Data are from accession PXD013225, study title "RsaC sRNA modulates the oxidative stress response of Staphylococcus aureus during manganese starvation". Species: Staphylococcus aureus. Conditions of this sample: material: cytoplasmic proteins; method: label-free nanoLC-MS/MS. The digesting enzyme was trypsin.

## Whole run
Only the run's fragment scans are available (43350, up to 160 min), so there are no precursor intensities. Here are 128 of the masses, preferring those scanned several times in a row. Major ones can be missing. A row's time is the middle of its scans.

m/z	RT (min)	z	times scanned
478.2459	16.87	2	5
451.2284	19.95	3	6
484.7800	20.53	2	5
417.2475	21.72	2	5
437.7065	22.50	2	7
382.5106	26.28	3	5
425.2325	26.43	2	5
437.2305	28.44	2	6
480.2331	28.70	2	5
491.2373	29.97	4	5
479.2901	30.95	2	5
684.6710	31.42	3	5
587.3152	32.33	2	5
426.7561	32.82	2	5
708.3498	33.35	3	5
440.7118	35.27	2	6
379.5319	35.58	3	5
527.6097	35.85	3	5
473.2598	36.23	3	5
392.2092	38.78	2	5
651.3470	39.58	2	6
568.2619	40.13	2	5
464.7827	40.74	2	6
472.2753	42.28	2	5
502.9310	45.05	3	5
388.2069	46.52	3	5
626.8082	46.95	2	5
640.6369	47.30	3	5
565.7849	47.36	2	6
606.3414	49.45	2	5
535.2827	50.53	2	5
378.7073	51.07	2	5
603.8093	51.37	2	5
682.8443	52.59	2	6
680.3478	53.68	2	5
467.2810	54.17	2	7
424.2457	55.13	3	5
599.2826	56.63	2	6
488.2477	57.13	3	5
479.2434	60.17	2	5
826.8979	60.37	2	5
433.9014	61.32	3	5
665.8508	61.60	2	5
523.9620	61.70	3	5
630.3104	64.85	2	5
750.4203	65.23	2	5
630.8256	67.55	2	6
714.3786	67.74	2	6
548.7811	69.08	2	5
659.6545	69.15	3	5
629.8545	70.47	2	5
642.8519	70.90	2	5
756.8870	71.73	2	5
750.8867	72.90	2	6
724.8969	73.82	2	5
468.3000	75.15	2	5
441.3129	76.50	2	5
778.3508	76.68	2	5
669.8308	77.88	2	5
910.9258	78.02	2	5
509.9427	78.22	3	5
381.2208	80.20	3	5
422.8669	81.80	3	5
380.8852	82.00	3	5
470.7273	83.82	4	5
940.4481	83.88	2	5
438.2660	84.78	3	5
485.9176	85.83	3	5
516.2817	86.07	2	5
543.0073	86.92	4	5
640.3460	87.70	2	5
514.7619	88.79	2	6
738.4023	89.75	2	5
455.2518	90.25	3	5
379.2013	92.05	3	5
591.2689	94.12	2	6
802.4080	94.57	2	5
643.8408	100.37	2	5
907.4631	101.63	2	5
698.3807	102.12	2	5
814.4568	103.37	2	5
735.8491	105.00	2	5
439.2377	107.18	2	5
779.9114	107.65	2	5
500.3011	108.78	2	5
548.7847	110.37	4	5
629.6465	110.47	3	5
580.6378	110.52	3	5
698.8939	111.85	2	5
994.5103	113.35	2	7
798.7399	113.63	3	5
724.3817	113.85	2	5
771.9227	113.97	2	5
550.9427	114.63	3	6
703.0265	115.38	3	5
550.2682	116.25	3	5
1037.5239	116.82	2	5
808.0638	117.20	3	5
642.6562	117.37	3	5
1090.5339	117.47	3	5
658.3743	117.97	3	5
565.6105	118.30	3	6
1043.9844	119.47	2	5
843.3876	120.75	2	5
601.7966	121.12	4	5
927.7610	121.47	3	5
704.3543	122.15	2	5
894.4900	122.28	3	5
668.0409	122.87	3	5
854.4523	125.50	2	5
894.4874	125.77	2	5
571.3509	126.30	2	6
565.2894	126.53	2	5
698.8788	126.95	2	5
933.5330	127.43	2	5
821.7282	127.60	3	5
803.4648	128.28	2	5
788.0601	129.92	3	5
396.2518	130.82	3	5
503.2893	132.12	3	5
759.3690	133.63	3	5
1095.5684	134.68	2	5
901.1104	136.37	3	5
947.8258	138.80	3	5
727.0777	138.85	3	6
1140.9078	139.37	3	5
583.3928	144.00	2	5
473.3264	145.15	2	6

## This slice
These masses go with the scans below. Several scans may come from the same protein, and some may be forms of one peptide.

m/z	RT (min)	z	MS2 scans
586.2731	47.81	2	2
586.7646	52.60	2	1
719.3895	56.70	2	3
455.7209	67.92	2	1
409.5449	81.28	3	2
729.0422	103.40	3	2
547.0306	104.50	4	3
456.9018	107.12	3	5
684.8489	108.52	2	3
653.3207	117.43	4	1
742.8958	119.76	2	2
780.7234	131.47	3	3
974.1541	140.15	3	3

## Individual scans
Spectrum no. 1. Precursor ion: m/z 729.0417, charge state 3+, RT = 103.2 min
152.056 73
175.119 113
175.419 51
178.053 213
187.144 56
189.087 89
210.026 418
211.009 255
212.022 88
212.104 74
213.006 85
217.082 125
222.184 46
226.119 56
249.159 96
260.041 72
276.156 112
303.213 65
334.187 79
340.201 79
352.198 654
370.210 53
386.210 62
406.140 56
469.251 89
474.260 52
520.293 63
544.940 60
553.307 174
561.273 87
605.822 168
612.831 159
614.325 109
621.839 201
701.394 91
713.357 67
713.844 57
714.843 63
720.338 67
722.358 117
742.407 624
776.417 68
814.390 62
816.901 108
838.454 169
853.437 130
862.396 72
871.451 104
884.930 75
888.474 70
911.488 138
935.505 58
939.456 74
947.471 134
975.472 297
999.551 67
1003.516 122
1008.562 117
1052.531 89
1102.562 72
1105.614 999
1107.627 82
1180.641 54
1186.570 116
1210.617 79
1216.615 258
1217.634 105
Assignment: TDFPMRGGLPNKEPQIQEK 0.90
From: Isoleucine--tRNA ligase (ileS, P41972)
Ion assignments:
276.156: y2
742.407: y6
871.451: y7
999.551: y8
605.822: y10(2+)
911.488: y16(2+)
217.082: b2
862.396: b8
975.472: b9
1186.570: b11
722.358: b13(2+)
853.437: y7-H2O
713.357: b13-H2O(2+)
713.844: b13-NH3(2+)
189.087: a2
947.471: a9
370.210: internal QIQ
Another precursor seems to contribute: TLHPAVHGGILADR [z=2] - y1 175.119, b3 352.198, y7 701.394, y8 838.454, y10 1008.562, y11 1105.614

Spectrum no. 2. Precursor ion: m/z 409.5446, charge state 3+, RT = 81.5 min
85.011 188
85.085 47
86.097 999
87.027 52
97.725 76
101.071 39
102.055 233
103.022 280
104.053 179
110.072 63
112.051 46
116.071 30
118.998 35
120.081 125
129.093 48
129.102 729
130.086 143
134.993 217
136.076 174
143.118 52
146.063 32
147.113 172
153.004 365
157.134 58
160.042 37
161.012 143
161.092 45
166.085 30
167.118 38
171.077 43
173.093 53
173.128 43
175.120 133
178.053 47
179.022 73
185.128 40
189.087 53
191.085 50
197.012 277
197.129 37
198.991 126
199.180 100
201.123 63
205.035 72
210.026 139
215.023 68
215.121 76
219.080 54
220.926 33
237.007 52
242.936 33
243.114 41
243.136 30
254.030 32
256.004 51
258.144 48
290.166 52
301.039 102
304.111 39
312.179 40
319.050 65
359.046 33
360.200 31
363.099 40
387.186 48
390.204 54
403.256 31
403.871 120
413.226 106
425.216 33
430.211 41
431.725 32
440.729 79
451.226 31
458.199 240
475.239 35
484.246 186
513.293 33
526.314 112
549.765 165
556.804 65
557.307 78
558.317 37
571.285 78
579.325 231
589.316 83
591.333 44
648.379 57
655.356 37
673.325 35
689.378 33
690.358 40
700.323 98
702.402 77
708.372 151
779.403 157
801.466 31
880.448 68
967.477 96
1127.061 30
Assignment: KMSTAEFREK 0.99
From: Isoleucine--tRNA ligase (ileS, P41972)
Ion assignments:
147.113: y1
579.325: y4
290.166: y4(2+)
708.372: y5
779.403: y6
390.204: y6(2+)
880.448: y7
440.729: y7(2+)
967.477: y8
484.246: y8(2+)
549.765: y9(2+)
129.102: y1-H2O
130.086: y1-NH3
258.144: y2-H2O
690.358: y5-H2O
431.725: y7-H2O(2+)
475.239: y8-H2O(2+)
243.114: b2-NH3
430.211: b4-H2O
403.871: prec-NH3(3+)
102.055: imm E
104.053: imm M
120.081: imm F

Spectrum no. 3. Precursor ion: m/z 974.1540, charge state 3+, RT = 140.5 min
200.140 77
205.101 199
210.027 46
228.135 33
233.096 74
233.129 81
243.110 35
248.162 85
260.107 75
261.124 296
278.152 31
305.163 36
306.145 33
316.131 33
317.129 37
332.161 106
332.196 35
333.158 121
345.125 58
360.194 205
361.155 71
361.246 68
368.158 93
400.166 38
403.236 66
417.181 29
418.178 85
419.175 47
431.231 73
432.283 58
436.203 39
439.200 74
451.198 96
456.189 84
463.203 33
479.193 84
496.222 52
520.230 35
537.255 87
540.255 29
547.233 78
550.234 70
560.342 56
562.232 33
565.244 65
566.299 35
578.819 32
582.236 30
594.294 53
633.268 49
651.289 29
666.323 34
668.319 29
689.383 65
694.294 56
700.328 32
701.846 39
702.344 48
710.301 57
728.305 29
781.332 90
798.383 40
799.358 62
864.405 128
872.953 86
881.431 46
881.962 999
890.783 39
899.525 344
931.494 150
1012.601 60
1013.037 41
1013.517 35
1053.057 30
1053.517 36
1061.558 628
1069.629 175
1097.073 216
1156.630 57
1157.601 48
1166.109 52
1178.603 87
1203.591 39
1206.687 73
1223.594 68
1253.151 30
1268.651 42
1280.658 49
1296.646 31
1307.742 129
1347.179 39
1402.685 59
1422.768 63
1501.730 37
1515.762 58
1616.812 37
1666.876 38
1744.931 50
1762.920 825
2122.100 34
Assignment: TMQGFYAPYVPGWDTHGLPIEQALTK 0.99
From: Isoleucine--tRNA ligase (ileS, P41972)
Ion assignments:
248.162: y2
361.246: y3
432.283: y4
560.342: y5
689.383: y6
899.525: y8
1012.601: y9
1069.629: y10
1206.687: y11
1307.742: y12
1422.768: y13
1762.920: y16
881.962: y16(2+)
931.494: y17(2+)
1013.037: y18(2+)
2122.100: y19
1061.558: y19(2+)
1097.073: y20(2+)
1178.603: y21(2+)
1280.658: y23(2+)
233.096: b2
361.155: b3
418.178: b4
565.244: b5
728.305: b6
799.358: b7
872.953: y16-H2O(2+)
400.166: b4-H2O
547.233: b5-H2O
710.301: b6-H2O
781.332: b7-H2O
205.101: a2
333.158: a3
233.129: internal PY-CO
260.107: internal MQ
261.124: internal PY
317.129: internal MQG
332.161: internal YAP
360.194: internal PYV
431.231: internal APYV
439.200: internal GFYA
456.189: internal PGWD
496.222: internal QGFY
694.294: internal PGWDTH

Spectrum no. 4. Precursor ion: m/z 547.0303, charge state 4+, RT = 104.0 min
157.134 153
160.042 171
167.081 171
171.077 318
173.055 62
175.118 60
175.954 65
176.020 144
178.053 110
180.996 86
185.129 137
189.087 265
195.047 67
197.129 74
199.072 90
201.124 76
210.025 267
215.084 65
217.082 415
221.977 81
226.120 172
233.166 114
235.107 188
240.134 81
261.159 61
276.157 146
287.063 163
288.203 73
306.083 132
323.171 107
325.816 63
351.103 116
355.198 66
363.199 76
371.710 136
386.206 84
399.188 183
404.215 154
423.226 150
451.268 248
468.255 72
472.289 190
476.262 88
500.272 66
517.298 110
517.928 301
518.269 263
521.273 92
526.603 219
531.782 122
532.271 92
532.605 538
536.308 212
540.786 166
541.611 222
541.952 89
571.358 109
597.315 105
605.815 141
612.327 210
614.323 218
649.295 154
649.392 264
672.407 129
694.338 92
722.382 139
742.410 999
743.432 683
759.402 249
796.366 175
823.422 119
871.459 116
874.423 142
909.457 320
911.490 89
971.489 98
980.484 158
The same neutral mass as scan 1, in a different charge state. Shared peaks include that scan's b2, y2, y6, y7, y10(2+) and y16(2+).
Assignment: TDFPMRGGLPNKEPQIQEK 0.99
From: Isoleucine--tRNA ligase (ileS, P41972)
Ion assignments:
276.157: y2
404.215: y3
517.298: y4
742.410: y6
371.710: y6(2+)
871.459: y7
500.272: y8(2+)
605.815: y10(2+)
911.490: y16(2+)
217.082: b2
386.206: y3-H2O
363.199: y6-NH3(2+)
597.315: y10-NH3(2+)
199.072: b2-H2O
189.087: a2
355.198: internal KEP
532.271: internal FPMR
612.327: internal PMRGGL

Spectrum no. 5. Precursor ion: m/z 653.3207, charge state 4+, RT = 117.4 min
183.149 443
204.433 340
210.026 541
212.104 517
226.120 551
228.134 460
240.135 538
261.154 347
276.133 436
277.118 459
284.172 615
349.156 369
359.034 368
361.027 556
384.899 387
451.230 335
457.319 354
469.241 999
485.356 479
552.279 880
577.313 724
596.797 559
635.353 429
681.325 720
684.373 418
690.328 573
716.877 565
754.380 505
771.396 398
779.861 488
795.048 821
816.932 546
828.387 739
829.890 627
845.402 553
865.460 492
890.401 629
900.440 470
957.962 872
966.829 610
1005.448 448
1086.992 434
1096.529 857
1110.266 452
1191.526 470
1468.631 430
Assignment: GGLPNKEPQIQEKWDAEDQYHK 0.90
From: Isoleucine--tRNA ligase (ileS, P41972)
Ion assignments:
284.172: y2
690.328: y5
890.401: y7
1191.526: y9
845.402: y13(2+)
957.962: y15(2+)
795.048: y19(3+)
228.134: b3
779.861: y12-H2O(2+)
469.241: internal PNKE

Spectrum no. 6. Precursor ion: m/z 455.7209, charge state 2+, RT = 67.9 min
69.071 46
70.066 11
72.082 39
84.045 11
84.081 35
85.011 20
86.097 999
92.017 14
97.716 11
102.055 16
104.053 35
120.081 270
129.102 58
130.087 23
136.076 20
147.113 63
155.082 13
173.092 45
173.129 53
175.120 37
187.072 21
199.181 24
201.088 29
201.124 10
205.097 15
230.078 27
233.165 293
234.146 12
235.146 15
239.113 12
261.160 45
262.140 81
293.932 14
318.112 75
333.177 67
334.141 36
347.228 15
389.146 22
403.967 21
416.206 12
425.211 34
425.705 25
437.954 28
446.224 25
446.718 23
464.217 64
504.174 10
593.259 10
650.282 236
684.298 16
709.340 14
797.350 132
Assignment: IFGEMADK 0.99
From: Isoleucine--tRNA ligase (ileS, P41972)
Ion assignments:
147.113: y1
262.140: y2
333.177: y3
464.217: y4
593.259: y5
650.282: y6
797.350: y7
261.160: b2
129.102: y1-H2O
130.087: y1-NH3
233.165: a2
446.718: prec-H2O(2+)
187.072: internal GE
205.097: internal FG
318.112: internal GEM
334.141: internal FGE
389.146: internal GEMA
84.045: imm E-H2O
84.081: imm K-NH3
86.097: imm L/I
102.055: imm E
104.053: imm M
120.081: imm F

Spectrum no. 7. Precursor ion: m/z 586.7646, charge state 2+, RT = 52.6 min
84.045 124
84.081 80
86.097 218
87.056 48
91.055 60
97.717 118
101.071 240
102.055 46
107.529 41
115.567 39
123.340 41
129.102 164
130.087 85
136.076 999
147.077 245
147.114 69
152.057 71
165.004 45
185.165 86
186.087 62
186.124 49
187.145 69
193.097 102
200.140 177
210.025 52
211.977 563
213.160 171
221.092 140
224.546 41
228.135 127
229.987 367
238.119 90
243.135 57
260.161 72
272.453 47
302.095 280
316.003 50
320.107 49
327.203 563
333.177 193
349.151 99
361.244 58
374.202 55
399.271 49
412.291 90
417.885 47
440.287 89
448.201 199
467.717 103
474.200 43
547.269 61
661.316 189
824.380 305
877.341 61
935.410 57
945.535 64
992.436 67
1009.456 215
Assignment: YGQYNVDGEK 0.99
From: Isoleucine--tRNA ligase (ileS, P41972) (or a close relative)
Ion assignments:
147.114: y1
333.177: y3
448.201: y4
547.269: y5
661.316: y6
824.380: y7
1009.456: y9
221.092: b2
349.151: b3
129.102: y1-H2O
130.087: y1-NH3
935.410: y8-NH3
467.717: y8-H2O(2+)
992.436: y9-NH3
193.097: a2
84.045: imm E-H2O
84.081: imm K-NH3
87.056: imm N
101.071: imm Q
102.055: imm E
136.076: imm Y

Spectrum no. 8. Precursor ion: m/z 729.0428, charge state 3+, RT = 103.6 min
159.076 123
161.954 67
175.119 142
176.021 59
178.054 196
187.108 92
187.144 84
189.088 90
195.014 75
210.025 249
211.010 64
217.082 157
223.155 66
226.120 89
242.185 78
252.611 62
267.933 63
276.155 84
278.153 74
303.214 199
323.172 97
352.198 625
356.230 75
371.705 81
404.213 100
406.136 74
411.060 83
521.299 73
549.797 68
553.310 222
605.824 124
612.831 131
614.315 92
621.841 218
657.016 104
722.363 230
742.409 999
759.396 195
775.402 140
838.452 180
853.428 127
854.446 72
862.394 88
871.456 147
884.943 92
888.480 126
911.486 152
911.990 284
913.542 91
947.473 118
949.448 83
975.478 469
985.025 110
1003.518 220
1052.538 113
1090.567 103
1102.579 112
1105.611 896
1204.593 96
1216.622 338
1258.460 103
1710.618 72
Same precursor as scan 1 and at about the same time. Shared peaks include that scan's b8, b9, b13(2+), y2, y6, y7, y10(2+) and y16(2+).
Assignment: TDFPMRGGLPNKEPQIQEK 0.90
From: Isoleucine--tRNA ligase (ileS, P41972)
Ion assignments:
276.155: y2
404.213: y3
742.409: y6
371.705: y6(2+)
871.456: y7
605.824: y10(2+)
911.486: y16(2+)
985.025: y17(2+)
657.016: y17(3+)
217.082: b2
862.394: b8
975.478: b9
722.363: b13(2+)
853.428: y7-H2O
854.446: y15-NH3(2+)
189.088: a2
947.473: a9
911.990: y16(2+) M+1
Another precursor seems to contribute: LKNVDITLGPEMK [z=2] - b2 242.185, y2 278.153, b3 356.230, y7 775.402, y8 888.480, y9 1003.518, y10 1102.579, y11 1216.622

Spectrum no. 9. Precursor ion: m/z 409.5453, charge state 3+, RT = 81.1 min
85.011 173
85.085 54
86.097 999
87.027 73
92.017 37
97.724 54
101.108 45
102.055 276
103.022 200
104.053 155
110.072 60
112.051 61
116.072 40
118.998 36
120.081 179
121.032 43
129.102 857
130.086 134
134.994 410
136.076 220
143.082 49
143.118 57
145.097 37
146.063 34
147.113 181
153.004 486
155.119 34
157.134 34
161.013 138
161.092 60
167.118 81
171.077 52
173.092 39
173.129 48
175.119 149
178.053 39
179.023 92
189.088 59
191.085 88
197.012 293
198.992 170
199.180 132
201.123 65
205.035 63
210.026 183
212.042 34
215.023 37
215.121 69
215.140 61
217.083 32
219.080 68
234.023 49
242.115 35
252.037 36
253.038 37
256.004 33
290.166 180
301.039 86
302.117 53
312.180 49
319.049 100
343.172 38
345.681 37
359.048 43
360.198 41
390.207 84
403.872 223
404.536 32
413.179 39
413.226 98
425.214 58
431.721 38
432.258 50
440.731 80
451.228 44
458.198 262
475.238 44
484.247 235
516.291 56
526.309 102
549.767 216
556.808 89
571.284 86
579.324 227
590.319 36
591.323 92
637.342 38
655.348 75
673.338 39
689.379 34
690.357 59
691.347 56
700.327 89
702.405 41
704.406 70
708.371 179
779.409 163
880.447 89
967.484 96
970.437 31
The same precursor as scan 2 and at about the same time. The peaks in common include scan 2's y5, y6, y6(2+), y7, y7(2+), y8, y8(2+) and y9(2+).
Assignment: KMSTAEFREK 0.99
From: Isoleucine--tRNA ligase (ileS, P41972)
Ion assignments:
147.113: y1
432.258: y3
579.324: y4
290.166: y4(2+)
708.371: y5
779.409: y6
390.207: y6(2+)
880.447: y7
440.731: y7(2+)
967.484: y8
484.247: y8(2+)
549.767: y9(2+)
129.102: y1-H2O
130.086: y1-NH3
690.357: y5-H2O
691.347: y5-NH3
345.681: y5-H2O(2+)
431.721: y7-H2O(2+)
475.238: y8-H2O(2+)
101.108: a1
403.872: prec-NH3(3+)
102.055: imm E
104.053: imm M
120.081: imm F

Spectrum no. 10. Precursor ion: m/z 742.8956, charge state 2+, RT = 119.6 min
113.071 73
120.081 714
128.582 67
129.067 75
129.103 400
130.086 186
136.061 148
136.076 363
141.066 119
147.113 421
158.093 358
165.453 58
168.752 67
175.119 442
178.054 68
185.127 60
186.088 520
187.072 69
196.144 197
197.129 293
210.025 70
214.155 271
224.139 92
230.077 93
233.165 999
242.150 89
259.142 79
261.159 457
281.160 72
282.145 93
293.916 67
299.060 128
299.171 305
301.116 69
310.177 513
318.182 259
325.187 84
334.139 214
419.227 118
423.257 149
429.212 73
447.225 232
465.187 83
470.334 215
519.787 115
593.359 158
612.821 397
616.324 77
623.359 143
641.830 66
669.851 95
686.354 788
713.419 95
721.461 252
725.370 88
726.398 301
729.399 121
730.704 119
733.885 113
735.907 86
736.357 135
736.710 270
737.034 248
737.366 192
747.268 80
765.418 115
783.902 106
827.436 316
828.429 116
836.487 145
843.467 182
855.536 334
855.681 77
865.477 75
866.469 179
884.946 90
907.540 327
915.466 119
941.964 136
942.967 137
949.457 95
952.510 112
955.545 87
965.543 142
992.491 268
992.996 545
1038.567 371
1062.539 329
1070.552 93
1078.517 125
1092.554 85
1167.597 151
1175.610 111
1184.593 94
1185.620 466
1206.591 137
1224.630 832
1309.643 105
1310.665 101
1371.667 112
Relative to scan 6, the neutral mass is about 574.35 Da heavier. The peaks in common include that scan's b2 and y1. Moved by the same mass: that scan's y2 to 836.487 (y7 here), y3 to 907.540 (y8 here), y4 to 1038.567 (y9 here), y5 to 1167.597 (y10 here), y6 to 1224.630 (y11 here).
Assignment: IFGEMADKGLIYK 0.99
From: Isoleucine--tRNA ligase (ileS, P41972)
Ion assignments:
147.113: y1
310.177: y2
423.257: y3
593.359: y5
721.461: y6
836.487: y7
907.540: y8
1038.567: y9
519.787: y9(2+)
1167.597: y10
1224.630: y11
612.821: y11(2+)
686.354: y12(2+)
261.159: b2
318.182: b3
447.225: b4
949.457: b9
1062.539: b10
1175.610: b11
669.851: b12(2+)
129.103: y1-H2O
130.086: y1-NH3
429.212: b4-H2O
233.165: a2
419.227: a4
733.885: prec-H2O(2+)
187.072: internal GE
334.139: internal FGE
120.081: imm F
136.076: imm Y

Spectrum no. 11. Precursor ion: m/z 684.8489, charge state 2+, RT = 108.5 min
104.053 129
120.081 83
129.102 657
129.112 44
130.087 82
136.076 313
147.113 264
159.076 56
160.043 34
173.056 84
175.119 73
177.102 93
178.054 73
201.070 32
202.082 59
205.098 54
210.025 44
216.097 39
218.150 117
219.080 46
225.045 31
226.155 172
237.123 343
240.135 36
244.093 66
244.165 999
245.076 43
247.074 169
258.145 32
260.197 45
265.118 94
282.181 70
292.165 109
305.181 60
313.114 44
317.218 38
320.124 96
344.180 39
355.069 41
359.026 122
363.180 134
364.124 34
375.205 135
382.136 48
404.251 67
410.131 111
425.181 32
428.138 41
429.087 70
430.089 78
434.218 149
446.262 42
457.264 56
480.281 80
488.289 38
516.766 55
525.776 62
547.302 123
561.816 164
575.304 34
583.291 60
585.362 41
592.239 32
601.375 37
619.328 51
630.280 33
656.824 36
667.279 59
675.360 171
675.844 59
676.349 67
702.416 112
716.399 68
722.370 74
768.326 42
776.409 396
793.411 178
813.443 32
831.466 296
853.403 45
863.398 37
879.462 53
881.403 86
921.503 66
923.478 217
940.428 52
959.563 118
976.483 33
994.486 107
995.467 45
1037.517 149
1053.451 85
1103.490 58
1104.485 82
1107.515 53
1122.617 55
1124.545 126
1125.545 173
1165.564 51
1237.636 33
Assignment: MDYKETLLMPK 0.99
From: Isoleucine--tRNA ligase (ileS, P41972)
Ion assignments:
147.113: y1
244.165: y2
375.205: y3
488.289: y4
601.375: y5
702.416: y6
831.466: y7
959.563: y8
480.281: y8(2+)
1122.617: y9
561.816: y9(2+)
1237.636: y10
619.328: y10(2+)
247.074: b2
410.131: b3
667.279: b5
768.326: b6
881.403: b7
994.486: b8
1125.545: b9
129.102: y1-H2O
130.087: y1-NH3
226.155: y2-H2O
813.443: y7-H2O
863.398: b7-H2O
976.483: b8-H2O
1107.515: b9-H2O
219.080: a2
382.136: a3
675.844: prec-H2O(2+)
676.349: prec-NH3(2+)
344.180: internal ETL
457.264: internal ETLL
104.053: imm M
136.076: imm Y

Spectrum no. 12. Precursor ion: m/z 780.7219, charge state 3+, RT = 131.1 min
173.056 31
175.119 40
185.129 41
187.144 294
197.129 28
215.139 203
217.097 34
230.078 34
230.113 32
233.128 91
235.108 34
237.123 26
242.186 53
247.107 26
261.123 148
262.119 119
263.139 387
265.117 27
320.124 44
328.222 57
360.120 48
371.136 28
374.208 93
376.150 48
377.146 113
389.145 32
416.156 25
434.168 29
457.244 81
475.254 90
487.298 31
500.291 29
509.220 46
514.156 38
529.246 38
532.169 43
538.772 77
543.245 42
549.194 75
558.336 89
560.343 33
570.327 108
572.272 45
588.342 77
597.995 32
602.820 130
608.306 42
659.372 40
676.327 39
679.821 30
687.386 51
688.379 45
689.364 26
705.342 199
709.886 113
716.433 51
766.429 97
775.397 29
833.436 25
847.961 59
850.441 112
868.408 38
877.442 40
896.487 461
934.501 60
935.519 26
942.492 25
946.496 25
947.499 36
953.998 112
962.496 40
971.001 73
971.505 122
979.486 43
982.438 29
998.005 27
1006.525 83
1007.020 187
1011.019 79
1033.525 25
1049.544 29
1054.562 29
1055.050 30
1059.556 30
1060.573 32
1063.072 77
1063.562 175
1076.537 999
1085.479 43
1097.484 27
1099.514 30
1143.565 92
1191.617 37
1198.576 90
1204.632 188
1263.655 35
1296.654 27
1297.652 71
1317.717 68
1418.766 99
Assignment: GDFNDPYITLKPEYEAAQIR 0.99
From: Isoleucine--tRNA ligase (ileS, P41972)
Ion assignments:
175.119: y1
487.298: y4
558.336: y5
850.441: y7
979.486: y8
1076.537: y9
538.772: y9(2+)
1204.632: y10
602.820: y10(2+)
1317.717: y11
1418.766: y12
709.886: y12(2+)
766.429: y13(2+)
847.961: y14(2+)
896.487: y15(2+)
953.998: y16(2+)
1011.019: y17(2+)
173.056: b2
320.124: b3
434.168: b4
549.194: b5
416.156: b4-H2O
532.169: b5-NH3
328.222: internal ITL
374.208: internal PYI
376.150: internal DPY
377.146: internal DFN
475.254: internal PYIT
588.342: internal PYITL
716.433: internal PYITLK

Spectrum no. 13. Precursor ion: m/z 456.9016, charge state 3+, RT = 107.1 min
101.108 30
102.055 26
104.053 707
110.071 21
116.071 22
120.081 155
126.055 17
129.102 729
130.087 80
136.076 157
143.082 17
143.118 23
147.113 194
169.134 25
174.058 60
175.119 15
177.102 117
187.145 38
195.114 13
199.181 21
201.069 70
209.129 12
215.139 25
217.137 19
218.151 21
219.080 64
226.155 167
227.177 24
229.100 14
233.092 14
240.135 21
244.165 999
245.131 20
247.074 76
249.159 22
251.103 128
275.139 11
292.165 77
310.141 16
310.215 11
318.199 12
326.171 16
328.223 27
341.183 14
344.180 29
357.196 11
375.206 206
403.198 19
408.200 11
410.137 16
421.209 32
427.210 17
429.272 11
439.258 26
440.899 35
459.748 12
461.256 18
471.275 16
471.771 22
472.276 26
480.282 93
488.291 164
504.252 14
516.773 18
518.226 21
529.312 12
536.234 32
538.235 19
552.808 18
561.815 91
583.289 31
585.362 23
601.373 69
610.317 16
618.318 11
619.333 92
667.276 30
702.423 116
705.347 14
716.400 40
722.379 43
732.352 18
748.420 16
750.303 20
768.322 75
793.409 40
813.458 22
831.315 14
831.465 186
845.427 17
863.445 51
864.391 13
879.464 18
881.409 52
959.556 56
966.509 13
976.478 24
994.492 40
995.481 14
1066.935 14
The same neutral mass as scan 11, in a different charge state. Recurring here: that scan's y4, y5, y6, y7, y8, y8(2+), y9(2+) and y10(2+).
Assignment: MDYKETLLMPK 0.99
From: Isoleucine--tRNA ligase (ileS, P41972)
Ion assignments:
147.113: y1
244.165: y2
375.206: y3
488.291: y4
601.373: y5
702.423: y6
831.465: y7
959.556: y8
480.282: y8(2+)
561.815: y9(2+)
619.333: y10(2+)
247.074: b2
410.137: b3
538.235: b4
667.276: b5
768.322: b6
881.409: b7
994.492: b8
129.102: y1-H2O
130.087: y1-NH3
226.155: y2-H2O
357.196: y3-H2O
813.458: y7-H2O
471.275: y8-H2O(2+)
471.771: y8-NH3(2+)
552.808: y9-H2O(2+)
976.478: b8-H2O
219.080: a2
187.145: internal TL-CO
199.181: internal LL-CO
215.139: internal TL
217.137: internal LM-CO
227.177: internal LL
229.100: internal MP
245.131: internal LM
292.165: internal YK
310.215: internal TLL-H2O
326.171: internal ETL-H2O
328.223: internal TLL
344.180: internal ETL
403.198: internal YKE-H2O
421.209: internal YKE
472.276: internal KETL
536.234: internal DYKE
101.108: imm K
102.055: imm E
104.053: imm M
136.076: imm Y

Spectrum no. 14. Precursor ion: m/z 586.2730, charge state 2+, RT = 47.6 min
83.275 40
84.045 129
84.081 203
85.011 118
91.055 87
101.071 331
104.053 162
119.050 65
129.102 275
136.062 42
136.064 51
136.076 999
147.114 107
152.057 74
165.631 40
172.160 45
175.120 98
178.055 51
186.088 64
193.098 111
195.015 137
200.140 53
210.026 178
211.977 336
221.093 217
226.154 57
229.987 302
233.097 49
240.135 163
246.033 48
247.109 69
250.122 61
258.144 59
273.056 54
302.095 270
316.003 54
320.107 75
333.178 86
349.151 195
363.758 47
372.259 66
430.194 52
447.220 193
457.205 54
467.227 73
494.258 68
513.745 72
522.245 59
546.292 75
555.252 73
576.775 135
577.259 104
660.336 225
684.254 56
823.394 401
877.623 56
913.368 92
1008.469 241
Assignment: YGQYNVNGEK 0.98
From: Isoleucine--tRNA ligase (ileS, P41972)
Ion assignments:
147.114: y1
333.178: y3
447.220: y4
546.292: y5
660.336: y6
823.394: y7
1008.469: y9
221.093: b2
349.151: b3
129.102: y1-H2O
258.144: y2-H2O
430.194: y4-NH3
467.227: y8-H2O(2+)
193.098: a2
577.259: prec-H2O(2+)
186.088: internal GQ
84.045: imm E-H2O
84.081: imm K-NH3
101.071: imm Q
136.076: imm Y

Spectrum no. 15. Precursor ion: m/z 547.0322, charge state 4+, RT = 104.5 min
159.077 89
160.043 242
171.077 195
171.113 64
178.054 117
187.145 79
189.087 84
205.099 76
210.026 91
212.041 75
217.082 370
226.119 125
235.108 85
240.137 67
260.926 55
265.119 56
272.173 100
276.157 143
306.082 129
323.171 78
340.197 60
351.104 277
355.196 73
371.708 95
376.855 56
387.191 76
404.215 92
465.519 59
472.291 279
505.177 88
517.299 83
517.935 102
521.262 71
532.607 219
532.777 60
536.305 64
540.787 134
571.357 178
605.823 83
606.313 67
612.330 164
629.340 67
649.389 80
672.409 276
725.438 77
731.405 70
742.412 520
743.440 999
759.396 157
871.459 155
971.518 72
The same neutral mass as scan 1, at another charge. Shared peaks include scan 1's b2, y2, y6, y7 and y10(2+).
Assignment: TDFPMRGGLPNKEPQIQEK 0.90
From: Isoleucine--tRNA ligase (ileS, P41972)
Ion assignments:
276.157: y2
404.215: y3
517.299: y4
742.412: y6
371.708: y6(2+)
871.459: y7
605.823: y10(2+)
217.082: b2
387.191: y3-NH3
189.087: a2
340.197: internal PNK
355.196: internal KEP
612.330: internal PMRGGL

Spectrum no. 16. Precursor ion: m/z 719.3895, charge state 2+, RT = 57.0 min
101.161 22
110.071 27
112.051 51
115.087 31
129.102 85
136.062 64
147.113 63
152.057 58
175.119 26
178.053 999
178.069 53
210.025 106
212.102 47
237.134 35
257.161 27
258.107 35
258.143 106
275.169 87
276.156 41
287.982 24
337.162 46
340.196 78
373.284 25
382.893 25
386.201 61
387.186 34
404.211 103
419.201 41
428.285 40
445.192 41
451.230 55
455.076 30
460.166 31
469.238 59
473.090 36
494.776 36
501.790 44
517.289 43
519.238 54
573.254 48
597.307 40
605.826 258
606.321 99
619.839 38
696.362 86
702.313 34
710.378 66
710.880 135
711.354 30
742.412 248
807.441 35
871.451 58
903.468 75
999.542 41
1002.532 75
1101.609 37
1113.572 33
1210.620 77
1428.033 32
Against scan 4, the neutral mass is about 747.33 Da lighter. Recurring here: scan 4's y2, y3, y4, y6, y7 and y10(2+).
Assignment: GGLPNKEPQIQEK 0.99
From: Isoleucine--tRNA ligase (ileS, P41972)
Ion assignments:
147.113: y1
276.156: y2
404.211: y3
517.289: y4
742.412: y6
871.451: y7
999.542: y8
1113.572: y9
1210.620: y10
605.826: y10(2+)
696.362: b7
129.102: y1-H2O
258.143: y2-H2O
386.201: y3-H2O
387.186: y3-NH3
597.307: y10-NH3(2+)
903.468: b9-H2O
710.378: prec-H2O(2+)
710.880: prec-NH3(2+)
340.196: internal PNK
469.238: internal PNKE

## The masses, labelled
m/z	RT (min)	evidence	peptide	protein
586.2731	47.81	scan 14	YGQYNVNGEK	ileS
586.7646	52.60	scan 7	YGQYNVDGEK	ileS (or a close relative)
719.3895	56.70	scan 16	GGLPNKEPQIQEK	ileS
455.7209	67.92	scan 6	IFGEMADK	ileS
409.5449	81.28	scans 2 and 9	KMSTAEFREK	ileS
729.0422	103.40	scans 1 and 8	TDFPMRGGLPNKEPQIQEK	ileS
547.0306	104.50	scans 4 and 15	TDFPMRGGLPNKEPQIQEK	ileS
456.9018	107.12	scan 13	MDYKETLLMPK	ileS
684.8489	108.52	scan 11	MDYKETLLMPK	ileS
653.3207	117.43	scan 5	GGLPNKEPQIQEKWDAEDQYHK	ileS
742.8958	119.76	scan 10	IFGEMADKGLIYK	ileS
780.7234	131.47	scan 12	GDFNDPYITLKPEYEAAQIR	ileS
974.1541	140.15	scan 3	TMQGFYAPYVPGWDTHGLPIEQALTK	ileS

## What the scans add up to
- Scans 1, 2, 3, 4, 5, 6, 7, 8, 9, 10, 11, 12, 13, 14, 15 and 16: 11 peptides of Isoleucine--tRNA ligase (ileS, P41972). These scans cover residues 1-39, 82-107, 114-123, 146-178 and 251-260 of its 917 residues. 1 of the peptides could also come from a close relative.